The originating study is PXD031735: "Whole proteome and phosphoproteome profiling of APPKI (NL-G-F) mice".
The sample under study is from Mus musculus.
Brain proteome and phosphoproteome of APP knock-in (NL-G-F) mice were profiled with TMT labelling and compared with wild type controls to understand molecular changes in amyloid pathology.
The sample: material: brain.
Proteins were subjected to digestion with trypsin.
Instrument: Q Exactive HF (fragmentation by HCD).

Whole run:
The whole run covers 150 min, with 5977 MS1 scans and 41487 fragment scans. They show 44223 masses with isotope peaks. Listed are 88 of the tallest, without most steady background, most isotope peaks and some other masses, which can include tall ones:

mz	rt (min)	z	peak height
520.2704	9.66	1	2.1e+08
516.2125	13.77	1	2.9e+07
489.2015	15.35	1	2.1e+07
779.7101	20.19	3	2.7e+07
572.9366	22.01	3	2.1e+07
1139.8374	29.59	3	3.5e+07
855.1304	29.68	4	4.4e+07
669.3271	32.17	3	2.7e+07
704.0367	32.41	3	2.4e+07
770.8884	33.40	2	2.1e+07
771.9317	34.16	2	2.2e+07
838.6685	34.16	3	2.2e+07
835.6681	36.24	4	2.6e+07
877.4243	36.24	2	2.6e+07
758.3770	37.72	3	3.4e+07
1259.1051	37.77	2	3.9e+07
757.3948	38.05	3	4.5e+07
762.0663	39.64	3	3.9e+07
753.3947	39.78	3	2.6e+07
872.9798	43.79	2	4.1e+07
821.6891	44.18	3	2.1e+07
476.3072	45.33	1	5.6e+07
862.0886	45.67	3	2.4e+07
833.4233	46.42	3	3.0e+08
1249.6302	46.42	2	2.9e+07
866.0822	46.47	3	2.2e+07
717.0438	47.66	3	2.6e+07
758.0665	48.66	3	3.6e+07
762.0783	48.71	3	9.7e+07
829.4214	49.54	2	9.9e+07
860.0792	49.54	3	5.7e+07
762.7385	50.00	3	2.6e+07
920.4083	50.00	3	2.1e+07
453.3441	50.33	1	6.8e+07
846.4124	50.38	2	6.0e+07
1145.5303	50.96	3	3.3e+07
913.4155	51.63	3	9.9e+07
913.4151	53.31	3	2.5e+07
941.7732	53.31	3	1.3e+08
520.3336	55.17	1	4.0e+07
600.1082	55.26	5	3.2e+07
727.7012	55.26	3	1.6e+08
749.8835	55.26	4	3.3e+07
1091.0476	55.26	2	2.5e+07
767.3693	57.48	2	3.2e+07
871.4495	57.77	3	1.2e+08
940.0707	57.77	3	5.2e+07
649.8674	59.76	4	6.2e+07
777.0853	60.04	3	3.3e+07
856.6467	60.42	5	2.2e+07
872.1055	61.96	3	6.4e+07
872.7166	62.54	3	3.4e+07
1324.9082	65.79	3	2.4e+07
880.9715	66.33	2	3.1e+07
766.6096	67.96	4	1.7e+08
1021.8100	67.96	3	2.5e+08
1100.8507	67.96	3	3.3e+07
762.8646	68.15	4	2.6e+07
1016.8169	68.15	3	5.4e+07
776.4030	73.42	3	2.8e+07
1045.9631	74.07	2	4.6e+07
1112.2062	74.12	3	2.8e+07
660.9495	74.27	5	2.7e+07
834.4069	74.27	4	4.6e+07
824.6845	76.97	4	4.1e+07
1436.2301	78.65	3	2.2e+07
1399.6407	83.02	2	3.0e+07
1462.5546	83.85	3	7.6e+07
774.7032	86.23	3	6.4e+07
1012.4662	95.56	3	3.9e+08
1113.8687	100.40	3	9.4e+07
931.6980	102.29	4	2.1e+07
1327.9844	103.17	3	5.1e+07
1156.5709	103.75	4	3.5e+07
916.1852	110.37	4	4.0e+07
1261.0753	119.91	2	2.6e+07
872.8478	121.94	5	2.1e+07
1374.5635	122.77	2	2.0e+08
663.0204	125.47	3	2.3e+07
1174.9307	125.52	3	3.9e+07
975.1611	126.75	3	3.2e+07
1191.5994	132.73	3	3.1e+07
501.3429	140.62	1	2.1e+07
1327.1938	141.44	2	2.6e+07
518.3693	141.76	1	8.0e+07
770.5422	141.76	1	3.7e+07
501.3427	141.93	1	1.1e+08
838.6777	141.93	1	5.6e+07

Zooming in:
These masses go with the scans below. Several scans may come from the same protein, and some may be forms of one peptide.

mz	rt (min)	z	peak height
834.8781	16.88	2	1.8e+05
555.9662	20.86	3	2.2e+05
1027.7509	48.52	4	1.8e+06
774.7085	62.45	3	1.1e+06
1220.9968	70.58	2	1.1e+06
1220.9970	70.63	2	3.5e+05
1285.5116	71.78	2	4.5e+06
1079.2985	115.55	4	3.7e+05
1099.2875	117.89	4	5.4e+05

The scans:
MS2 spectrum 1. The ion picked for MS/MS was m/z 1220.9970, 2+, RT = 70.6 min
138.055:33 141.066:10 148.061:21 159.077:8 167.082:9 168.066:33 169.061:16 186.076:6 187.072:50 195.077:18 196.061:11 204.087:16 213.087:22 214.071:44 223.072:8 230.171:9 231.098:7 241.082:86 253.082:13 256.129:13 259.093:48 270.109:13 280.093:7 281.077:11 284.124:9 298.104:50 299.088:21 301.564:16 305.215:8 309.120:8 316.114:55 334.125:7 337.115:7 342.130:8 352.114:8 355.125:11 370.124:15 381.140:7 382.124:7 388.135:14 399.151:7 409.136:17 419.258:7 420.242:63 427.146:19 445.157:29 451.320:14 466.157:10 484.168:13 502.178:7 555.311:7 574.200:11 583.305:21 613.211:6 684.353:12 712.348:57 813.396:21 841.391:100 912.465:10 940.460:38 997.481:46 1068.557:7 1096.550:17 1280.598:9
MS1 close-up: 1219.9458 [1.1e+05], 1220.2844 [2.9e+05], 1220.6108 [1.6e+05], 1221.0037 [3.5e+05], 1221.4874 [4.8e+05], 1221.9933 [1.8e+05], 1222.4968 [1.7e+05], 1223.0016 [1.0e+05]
Leading candidate: (+304.21)-DYEEVGVDS(+79.97)VEGEGEEEGE [99%]
From: Tubulin alpha-1A chain (Tuba1a, P68369) (or a close relative)
Fragment matches: 148.061 [y1], 334.125 [y3], 420.242 [b1], 583.305 [b2], 712.348 [b3], 841.391 [b4], 940.460 [b5], 997.481 [b6], 1096.550 [b7], 187.072 [y2-H2O], 316.114 [y3-H2O], 445.157 [y4-H2O], 574.200 [y5-H2O], 1280.598 [b9-H3PO4], 555.311 [a2], 684.353 [a3], 813.396 [a4], 912.465 [a5], 1068.557 [a7], 231.098 [internal EE-CO], 241.082 [internal EE-H2O], 259.093 [internal EE], 370.124 [internal EEE-H2O], 388.135 [internal EEE], 305.215 [tag ion]

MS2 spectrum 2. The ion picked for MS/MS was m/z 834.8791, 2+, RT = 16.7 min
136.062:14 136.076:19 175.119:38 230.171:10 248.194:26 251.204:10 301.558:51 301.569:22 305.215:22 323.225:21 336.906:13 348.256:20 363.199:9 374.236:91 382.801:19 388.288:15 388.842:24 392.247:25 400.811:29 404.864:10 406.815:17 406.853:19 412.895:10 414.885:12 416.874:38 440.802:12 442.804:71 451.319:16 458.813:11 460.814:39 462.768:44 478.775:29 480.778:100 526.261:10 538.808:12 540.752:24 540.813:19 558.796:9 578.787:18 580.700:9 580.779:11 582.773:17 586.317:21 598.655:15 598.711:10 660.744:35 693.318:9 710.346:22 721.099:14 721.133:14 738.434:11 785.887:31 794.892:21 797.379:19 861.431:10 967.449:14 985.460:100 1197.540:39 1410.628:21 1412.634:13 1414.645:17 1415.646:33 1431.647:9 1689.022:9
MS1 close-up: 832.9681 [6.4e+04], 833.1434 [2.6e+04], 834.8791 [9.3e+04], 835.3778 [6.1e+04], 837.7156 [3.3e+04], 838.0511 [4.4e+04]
Leading candidate: (+304.21)-S(+79.97)PDSTSPSYSTR [99%]
From: Trafficking protein particle complex subunit 12 (Trappc12, Q8K2L8)
Fragment matches: 175.119 [y1], 363.199 [y3], 526.261 [y4], 710.346 [y6], 797.379 [y7], 985.460 [y9], 1197.540 [y11], 693.318 [y6-NH3], 967.449 [y9-H2O], 586.317 [b3-H3PO4], 861.431 [b6-H3PO4], 785.887 [parent-H3PO4(2+)], 136.076 [imm. Y], 305.215 [tag ion]

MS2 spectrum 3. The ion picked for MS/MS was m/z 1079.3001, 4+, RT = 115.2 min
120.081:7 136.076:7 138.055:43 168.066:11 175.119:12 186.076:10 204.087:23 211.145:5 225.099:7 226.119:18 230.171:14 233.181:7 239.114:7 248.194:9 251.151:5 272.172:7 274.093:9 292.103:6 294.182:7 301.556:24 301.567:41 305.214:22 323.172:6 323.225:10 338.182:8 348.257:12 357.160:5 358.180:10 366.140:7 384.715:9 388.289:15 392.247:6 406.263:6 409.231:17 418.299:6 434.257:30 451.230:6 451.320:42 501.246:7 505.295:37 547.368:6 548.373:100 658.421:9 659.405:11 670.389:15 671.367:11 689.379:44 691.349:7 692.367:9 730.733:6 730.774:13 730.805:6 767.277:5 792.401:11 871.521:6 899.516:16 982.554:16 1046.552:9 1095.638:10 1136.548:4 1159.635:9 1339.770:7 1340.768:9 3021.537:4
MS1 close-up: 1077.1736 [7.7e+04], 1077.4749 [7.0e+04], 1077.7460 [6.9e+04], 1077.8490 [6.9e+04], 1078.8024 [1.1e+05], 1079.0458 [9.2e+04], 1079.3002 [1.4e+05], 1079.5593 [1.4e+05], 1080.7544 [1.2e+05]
Leading candidate: (+304.21)-EAPSPLM(+15.99)IHSPQMPQFQSLTHQS(+79.97)PPQQNVQPK(+304.21) via the M+2 peak [50%]; (+304.21)-EAPSPLM(+15.99)IHS(+79.97)PQMPQFQSLTHQSPPQQNVQPK(+304.21) via the M+2 peak [15%]; (+304.21)-EAPSPLM(+15.99)IHSPQMPQFQS(+79.97)LTHQSPPQQNVQPK(+304.21) via the M+2 peak [15%]; (+304.21)-EAPSPLM(+15.99)IHSPQMPQFQSLT(+79.97)HQSPPQQNVQPK(+304.21) via the M+2 peak [10%]
From: Bromodomain-containing protein 4 (Brd4, Q9ESU6)
Fragment matches for the first candidate: 451.320 [y1], 548.373 [y2], 1339.770 [y9], 670.389 [y9(2+)], 434.257 [b1], 505.295 [b2], 689.379 [b4], 899.516 [b6], 1046.552 [b7], 1159.635 [b8], 692.367 [b10(2+)], 658.421 [y3-H2O], 659.405 [y3-NH3], 671.367 [b4-H2O], 982.554 [b7-CH4SO], 1095.638 [b8-CH4SO], 406.263 [a1], 871.521 [a6], 211.145 [internal PL], 225.099 [internal HS], 226.119 [internal PQ], 239.114 [internal TH], 251.151 [internal IH], 323.172 [internal PPQ], 338.182 [internal IHS], 357.160 [internal PQM], 358.180 [internal PLM(+15.99)], 451.230 [internal PPQQ], 501.246 [internal PQFQ], 120.081 [imm. F], 305.214 [tag ion], 1340.768 [y9 isotope]

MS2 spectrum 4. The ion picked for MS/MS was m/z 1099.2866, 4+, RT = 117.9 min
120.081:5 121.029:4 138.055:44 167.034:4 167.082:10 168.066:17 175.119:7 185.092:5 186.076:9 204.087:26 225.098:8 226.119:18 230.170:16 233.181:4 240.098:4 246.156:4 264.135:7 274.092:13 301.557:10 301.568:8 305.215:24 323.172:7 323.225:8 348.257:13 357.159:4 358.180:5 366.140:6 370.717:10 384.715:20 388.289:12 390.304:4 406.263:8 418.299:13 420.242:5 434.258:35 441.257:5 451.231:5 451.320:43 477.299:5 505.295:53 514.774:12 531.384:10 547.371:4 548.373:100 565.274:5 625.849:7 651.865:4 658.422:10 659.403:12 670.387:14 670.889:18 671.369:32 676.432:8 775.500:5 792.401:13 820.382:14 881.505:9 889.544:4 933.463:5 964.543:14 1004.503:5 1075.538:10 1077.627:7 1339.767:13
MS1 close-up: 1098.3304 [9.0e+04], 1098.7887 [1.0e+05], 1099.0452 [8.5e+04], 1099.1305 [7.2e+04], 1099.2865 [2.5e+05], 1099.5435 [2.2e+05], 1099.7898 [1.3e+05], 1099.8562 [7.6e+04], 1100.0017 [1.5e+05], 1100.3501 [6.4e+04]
Leading candidate: (+304.21)-EAPS(+79.97)PLM(+15.99)IHS(+79.97)PQMPQFQSLTHQSPPQQNVQPK(+304.21) via the M+2 peak [45%]; (+304.21)-EAPS(+79.97)PLM(+15.99)IHSPQMPQFQSLTHQS(+79.97)PPQQNVQPK(+304.21) via the M+2 peak [15%]; (+304.21)-EAPS(+79.97)PLMIHS(+79.97)PQM(+15.99)PQFQSLTHQSPPQQNVQPK(+304.21) via the M+2 peak [5%]; (+304.21)-EAPS(+79.97)PLM(+15.99)IHSPQMPQFQS(+79.97)LTHQSPPQQNVQPK(+304.21) via the M+2 peak [5%]
From: Bromodomain-containing protein 4 (Brd4, Q9ESU6), if the peptide is right
Fragment matches for the first candidate: 451.320 [y1], 548.373 [y2], 676.432 [y3], 775.500 [y4], 889.544 [y5], 1339.767 [y9], 670.387 [y9(2+)], 434.258 [b1], 505.295 [b2], 658.422 [y3-H2O], 659.403 [y3-NH3], 671.369 [b4-H3PO4], 881.505 [b6-H3PO4], 406.263 [a1], 477.299 [a2], 167.082 [internal SP-H2O], 185.092 [internal SP], 226.119 [internal PQ], 323.172 [internal PPQ], 357.159 [internal PQM], 358.180 [internal PLM(+15.99)], 451.231 [internal PPQQ], 565.274 [internal PPQQN], 120.081 [imm. F], 305.215 [tag ion], 670.889 [y9(2+) isotope]

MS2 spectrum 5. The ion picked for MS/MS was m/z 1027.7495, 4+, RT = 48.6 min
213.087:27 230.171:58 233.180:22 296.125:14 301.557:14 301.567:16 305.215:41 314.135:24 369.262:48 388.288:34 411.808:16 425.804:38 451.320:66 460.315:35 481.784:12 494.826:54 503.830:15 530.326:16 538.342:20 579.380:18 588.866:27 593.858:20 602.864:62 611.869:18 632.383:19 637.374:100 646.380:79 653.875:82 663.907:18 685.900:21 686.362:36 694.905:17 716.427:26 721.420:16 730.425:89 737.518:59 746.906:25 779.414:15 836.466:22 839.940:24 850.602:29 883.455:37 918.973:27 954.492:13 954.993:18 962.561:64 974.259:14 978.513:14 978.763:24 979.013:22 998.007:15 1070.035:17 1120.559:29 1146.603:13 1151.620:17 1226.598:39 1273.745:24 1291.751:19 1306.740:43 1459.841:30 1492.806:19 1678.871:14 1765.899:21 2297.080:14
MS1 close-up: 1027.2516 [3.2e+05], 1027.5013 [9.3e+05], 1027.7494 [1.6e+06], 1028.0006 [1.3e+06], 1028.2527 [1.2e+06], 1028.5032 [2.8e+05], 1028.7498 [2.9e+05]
Leading candidate: (+304.21)-K(+304.21)LS(+79.97)SSES(+79.97)PAPDTGSSAASGEADTSRPGTQQK(+304.21) via the M+1 peak [75%]; (+304.21)-K(+304.21)LSS(+79.97)SES(+79.97)PAPDTGSSAASGEADTSRPGTQQK(+304.21) via the M+1 peak [20%]
From: Kinesin-like protein KIF21A (Kif21a, Q9QXL2)
Fragment matches for the first candidate: 451.320 [y1], 579.380 [y2], 962.561 [y6], 481.784 [y6(2+)], 1306.740 [y9], 653.875 [y9(2+)], 1492.806 [y11], 746.906 [y11(2+)], 1678.871 [y13], 839.940 [y13(2+)], 1765.899 [y14], 883.455 [y14(2+)], 918.973 [y15(2+)], 954.492 [y16(2+)], 998.007 [y17(2+)], 1070.035 [y19(2+)], 1120.559 [y20(2+)], 1226.598 [y22(2+)], 737.518 [b1], 369.262 [b1(2+)], 850.602 [b2], 425.804 [b2(2+)], 460.315 [b3-H3PO4(2+)], 503.830 [b4-H3PO4(2+)], 611.869 [b6-H3PO4(2+)], 779.414 [b9-H3PO4(2+)], 213.087 [internal PD], 296.125 [internal PDT-H2O], 314.135 [internal PDT], 305.215 [tag ion], 954.993 [y16(2+) isotope]

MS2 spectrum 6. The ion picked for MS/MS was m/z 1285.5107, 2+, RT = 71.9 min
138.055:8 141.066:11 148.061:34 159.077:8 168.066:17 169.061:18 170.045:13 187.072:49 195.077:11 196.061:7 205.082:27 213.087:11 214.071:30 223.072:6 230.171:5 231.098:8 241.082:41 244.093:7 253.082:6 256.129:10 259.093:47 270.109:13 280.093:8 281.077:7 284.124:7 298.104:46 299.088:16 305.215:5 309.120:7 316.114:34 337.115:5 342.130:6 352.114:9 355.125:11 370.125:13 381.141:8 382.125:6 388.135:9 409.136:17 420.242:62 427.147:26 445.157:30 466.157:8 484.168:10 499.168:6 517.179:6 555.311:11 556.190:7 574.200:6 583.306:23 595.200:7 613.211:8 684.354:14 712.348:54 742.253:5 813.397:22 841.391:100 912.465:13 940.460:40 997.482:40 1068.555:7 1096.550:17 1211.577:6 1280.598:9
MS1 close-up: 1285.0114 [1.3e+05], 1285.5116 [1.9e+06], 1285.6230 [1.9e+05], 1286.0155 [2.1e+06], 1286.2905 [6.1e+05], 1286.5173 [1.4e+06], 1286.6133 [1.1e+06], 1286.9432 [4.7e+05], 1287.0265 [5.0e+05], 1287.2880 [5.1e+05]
Relative to scan 1, the neutral mass is about 129.03 Da heavier. Recurring here: that scan's b1, b2, b3, b4, b5, b6, b7 and y1.
Leading candidate: (+304.21)-DYEEVGVDS(+79.97)VEGEGEEEGEE [99%]
From: Tubulin alpha-1A chain (Tuba1a, P68369) (or a close relative)
Fragment matches: 148.061 [y1], 420.242 [b1], 583.306 [b2], 712.348 [b3], 841.391 [b4], 940.460 [b5], 997.482 [b6], 1096.550 [b7], 1211.577 [b8], 259.093 [y2-H2O], 316.114 [y3-H2O], 445.157 [y4-H2O], 574.200 [y5-H2O], 1280.598 [b9-H3PO4], 555.311 [a2], 684.354 [a3], 813.397 [a4], 912.465 [a5], 1068.555 [a7], 159.077 [internal EG-CO], 169.061 [internal EG-H2O], 187.072 [internal EG], 244.093 [internal GEG], 370.125 [internal EEE-H2O], 388.135 [internal EEE], 305.215 [tag ion]

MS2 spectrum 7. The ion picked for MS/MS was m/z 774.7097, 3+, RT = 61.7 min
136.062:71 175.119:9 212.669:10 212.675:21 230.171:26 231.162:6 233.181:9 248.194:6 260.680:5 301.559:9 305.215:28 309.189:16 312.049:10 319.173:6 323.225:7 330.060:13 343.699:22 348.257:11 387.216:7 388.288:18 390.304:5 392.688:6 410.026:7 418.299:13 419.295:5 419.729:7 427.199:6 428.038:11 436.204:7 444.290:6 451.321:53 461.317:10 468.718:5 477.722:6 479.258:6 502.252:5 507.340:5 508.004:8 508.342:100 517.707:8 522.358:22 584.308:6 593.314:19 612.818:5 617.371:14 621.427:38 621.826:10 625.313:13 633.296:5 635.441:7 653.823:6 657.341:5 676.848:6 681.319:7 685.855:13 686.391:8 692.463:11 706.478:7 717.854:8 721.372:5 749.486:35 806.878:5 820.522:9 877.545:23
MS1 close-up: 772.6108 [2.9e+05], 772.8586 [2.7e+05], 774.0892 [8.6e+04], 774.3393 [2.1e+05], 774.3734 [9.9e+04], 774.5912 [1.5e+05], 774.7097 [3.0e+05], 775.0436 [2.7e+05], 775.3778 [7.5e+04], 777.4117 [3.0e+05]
Leading candidate: (+304.21)-RSS(+79.97)S(+79.97)STM(+15.99)LDGAGALGK(+304.21) [60%]; (+304.21)-RS(+79.97)SS(+79.97)STM(+15.99)LDGAGALGK(+304.21) [25%]; (+304.21)-RSS(+79.97)SS(+79.97)TM(+15.99)LDGAGALGK(+304.21) [10%]
From: Membrane-associated phosphatidylinositol transfer protein 2 (Pitpnm2, Q6ZPQ6)
Fragment matches for the first candidate: 451.321 [y1], 508.342 [y2], 621.427 [y3], 692.463 [y4], 749.486 [y5], 820.522 [y6], 877.545 [y7], 461.317 [b1], 231.162 [b1(2+)], 617.371 [b3-H3PO4], 309.189 [b3-H3PO4(2+)], 392.688 [b4-H3PO4(2+)], 436.204 [b5-H3PO4(2+)], 305.215 [tag ion]

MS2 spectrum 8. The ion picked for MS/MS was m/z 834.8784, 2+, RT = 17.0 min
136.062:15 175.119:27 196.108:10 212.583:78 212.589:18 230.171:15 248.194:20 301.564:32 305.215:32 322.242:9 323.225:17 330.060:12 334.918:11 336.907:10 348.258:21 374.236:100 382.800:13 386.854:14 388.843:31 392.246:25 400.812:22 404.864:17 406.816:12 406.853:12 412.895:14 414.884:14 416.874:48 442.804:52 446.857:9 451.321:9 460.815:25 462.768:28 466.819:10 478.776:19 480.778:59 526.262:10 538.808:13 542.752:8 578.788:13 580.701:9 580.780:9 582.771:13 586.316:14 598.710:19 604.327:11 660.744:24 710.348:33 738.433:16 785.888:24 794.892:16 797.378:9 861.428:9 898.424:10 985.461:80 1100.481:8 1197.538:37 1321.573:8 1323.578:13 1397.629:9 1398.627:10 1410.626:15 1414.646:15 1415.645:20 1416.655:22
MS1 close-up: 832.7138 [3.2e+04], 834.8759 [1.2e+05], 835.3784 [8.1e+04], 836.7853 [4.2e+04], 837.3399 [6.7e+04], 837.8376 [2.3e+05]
Same precursor as scan 2 and at about the same time. The peaks in common include scan 2's y1, y4, y6, y7, y9 and y11.
Leading candidate: (+304.21)-S(+79.97)PDSTSPSYSTR [99%]
From: Trafficking protein particle complex subunit 12 (Trappc12, Q8K2L8)
Fragment matches: 175.119 [y1], 526.262 [y4], 710.348 [y6], 797.378 [y7], 898.424 [y8], 985.461 [y9], 1100.481 [y10], 1197.538 [y11], 586.316 [b3-H3PO4], 861.428 [b6-H3PO4], 785.888 [parent-H3PO4(2+)], 305.215 [tag ion]

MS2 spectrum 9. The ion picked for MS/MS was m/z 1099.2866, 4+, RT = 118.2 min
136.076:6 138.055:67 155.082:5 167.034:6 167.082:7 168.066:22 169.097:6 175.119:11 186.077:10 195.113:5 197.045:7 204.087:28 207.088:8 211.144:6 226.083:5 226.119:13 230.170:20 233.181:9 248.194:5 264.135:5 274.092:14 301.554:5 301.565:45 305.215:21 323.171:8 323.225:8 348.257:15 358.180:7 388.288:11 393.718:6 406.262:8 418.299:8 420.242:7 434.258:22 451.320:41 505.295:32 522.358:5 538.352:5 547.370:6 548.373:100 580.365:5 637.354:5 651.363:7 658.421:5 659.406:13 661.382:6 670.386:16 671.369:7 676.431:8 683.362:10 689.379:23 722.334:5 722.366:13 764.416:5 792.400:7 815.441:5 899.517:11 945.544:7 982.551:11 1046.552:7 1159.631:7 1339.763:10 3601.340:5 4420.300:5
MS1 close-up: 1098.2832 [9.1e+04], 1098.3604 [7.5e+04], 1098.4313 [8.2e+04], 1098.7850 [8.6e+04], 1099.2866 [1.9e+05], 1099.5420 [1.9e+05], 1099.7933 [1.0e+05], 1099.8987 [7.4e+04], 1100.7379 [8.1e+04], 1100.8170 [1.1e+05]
Leading candidate: (+304.21)-EAPSPLM(+15.99)IHS(+79.97)PQMPQFQSLTHQS(+79.97)PPQQNVQPK(+304.21) via the M+2 peak [55%]; (+304.21)-EAPSPLM(+15.99)IHS(+79.97)PQMPQFQS(+79.97)LTHQSPPQQNVQPK(+304.21) via the M+2 peak [15%]; (+304.21)-EAPSPLM(+15.99)IHS(+79.97)PQMPQFQSLT(+79.97)HQSPPQQNVQPK(+304.21) via the M+2 peak [15%]
From: Bromodomain-containing protein 4 (Brd4, Q9ESU6)
Fragment matches for the first candidate: 451.320 [y1], 548.373 [y2], 676.431 [y3], 1339.763 [y9], 670.386 [y9(2+)], 434.258 [b1], 505.295 [b2], 689.379 [b4], 899.517 [b6], 1046.552 [b7], 1159.631 [b8], 658.421 [y3-H2O], 659.406 [y3-NH3], 671.369 [b4-H2O], 982.551 [b7-CH4SO], 683.362 [b10-H3PO4(2+)], 406.262 [a1], 661.382 [a4], 323.171 [internal PPQ], 358.180 [internal PLM(+15.99)], 305.215 [tag ion]

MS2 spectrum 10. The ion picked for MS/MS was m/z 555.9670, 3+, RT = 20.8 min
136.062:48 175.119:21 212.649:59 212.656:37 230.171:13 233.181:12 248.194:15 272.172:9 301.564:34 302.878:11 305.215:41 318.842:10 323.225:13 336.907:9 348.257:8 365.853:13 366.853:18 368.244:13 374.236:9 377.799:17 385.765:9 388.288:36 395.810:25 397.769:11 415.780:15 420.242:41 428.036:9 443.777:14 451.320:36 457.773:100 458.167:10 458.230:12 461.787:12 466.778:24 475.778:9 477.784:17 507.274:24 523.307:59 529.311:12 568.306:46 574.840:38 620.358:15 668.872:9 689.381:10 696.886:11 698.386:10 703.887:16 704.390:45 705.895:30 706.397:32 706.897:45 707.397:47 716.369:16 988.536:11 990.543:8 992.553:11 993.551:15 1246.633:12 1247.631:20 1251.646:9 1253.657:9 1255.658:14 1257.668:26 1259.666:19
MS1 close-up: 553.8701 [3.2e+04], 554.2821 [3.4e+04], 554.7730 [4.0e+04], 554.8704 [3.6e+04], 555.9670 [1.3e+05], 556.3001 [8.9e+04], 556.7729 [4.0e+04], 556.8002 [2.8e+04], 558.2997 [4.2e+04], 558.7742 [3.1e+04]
Leading candidate: (+304.21)-DSLSGS(+79.97)QRK(+304.21) [80%]; (+304.21)-DSLS(+79.97)GSQRK(+304.21) [20%]
From: Hamartin (Tsc1, Q9EP53)
Fragment matches for the first candidate: 451.320 [y1], 368.244 [y3(2+)], 420.242 [b1], 507.274 [b2], 620.358 [b3], 707.397 [b4], 574.840 [y8-H3PO4(2+)], 689.381 [b4-H2O], 523.307 [parent-H3PO4(3+)], 305.215 [tag ion]

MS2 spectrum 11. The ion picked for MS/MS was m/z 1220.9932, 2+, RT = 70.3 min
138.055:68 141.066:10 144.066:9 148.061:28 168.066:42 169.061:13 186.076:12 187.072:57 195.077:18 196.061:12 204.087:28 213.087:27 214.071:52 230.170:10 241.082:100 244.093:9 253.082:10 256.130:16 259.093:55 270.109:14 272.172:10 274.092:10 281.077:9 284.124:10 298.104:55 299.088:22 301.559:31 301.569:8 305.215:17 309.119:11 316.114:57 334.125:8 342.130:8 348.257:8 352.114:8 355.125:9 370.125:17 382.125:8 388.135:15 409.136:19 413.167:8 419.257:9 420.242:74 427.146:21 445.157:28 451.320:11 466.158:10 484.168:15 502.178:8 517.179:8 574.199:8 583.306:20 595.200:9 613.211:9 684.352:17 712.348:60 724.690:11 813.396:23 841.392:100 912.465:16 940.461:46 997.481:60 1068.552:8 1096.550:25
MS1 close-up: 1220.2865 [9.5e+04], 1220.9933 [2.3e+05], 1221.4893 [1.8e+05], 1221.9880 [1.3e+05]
Same precursor as scan 1 and at about the same time. Recurring here: scan 1's b2, b3, b4, b5, b6, b7, y1 and y3.
Leading candidate: (+304.21)-DYEEVGVDS(+79.97)VEGEGEEEGE [99%]
From: Tubulin alpha-1A chain (Tuba1a, P68369) (or a close relative)
Fragment matches: 148.061 [y1], 334.125 [y3], 420.242 [b1], 583.306 [b2], 712.348 [b3], 841.392 [b4], 940.461 [b5], 997.481 [b6], 1096.550 [b7], 187.072 [y2-H2O], 316.114 [y3-H2O], 445.157 [y4-H2O], 574.199 [y5-H2O], 684.352 [a3], 813.396 [a4], 912.465 [a5], 1068.552 [a7], 244.093 [internal GEG], 370.125 [internal EEE-H2O], 388.135 [internal EEE], 305.215 [tag ion]

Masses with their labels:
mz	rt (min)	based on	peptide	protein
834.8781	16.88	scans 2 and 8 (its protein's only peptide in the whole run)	(+304.21)-S(+79.97)PDSTSPSYSTR	Trappc12 (rests on one peptide)
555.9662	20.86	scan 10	(+304.21)-DSLSGS(+79.97)QRK(+304.21) (site uncertain)	Tsc1
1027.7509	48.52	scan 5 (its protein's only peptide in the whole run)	(+304.21)-K(+304.21)LS(+79.97)SSES(+79.97)PAPDTGSSAASGEADTSRPGTQQK(+304.21) via the M+1 peak (site uncertain)	Kif21a (rests on one peptide)
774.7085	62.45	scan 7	(+304.21)-RSS(+79.97)S(+79.97)STM(+15.99)LDGAGALGK(+304.21) (site uncertain)	Pitpnm2
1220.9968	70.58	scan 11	(+304.21)-DYEEVGVDS(+79.97)VEGEGEEEGE	Tuba1a (or a close relative)
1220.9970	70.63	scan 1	(+304.21)-DYEEVGVDS(+79.97)VEGEGEEEGE	Tuba1a (or a close relative)
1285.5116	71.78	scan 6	(+304.21)-DYEEVGVDS(+79.97)VEGEGEEEGEE	Tuba1a (or a close relative)
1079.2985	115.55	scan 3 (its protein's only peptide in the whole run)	(+304.21)-EAPSPLM(+15.99)IHSPQMPQFQSLTHQS(+79.97)PPQQNVQPK(+304.21) via the M+2 peak (site uncertain)	Brd4 (rests on one peptide)
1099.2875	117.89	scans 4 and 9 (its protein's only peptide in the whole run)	(+304.21)-EAPSPLM(+15.99)IHS(+79.97)PQMPQFQSLTHQS(+79.97)PPQQNVQPK(+304.21) via the M+2 peak (site uncertain)	Brd4 (rests on one peptide)

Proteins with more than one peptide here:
- Scans 1, 6 and 11: 2 peptides of Tubulin alpha-1A chain (Tuba1a, P68369). These scans cover residues 431-450 of its 451 residues. Each could also come from a close relative.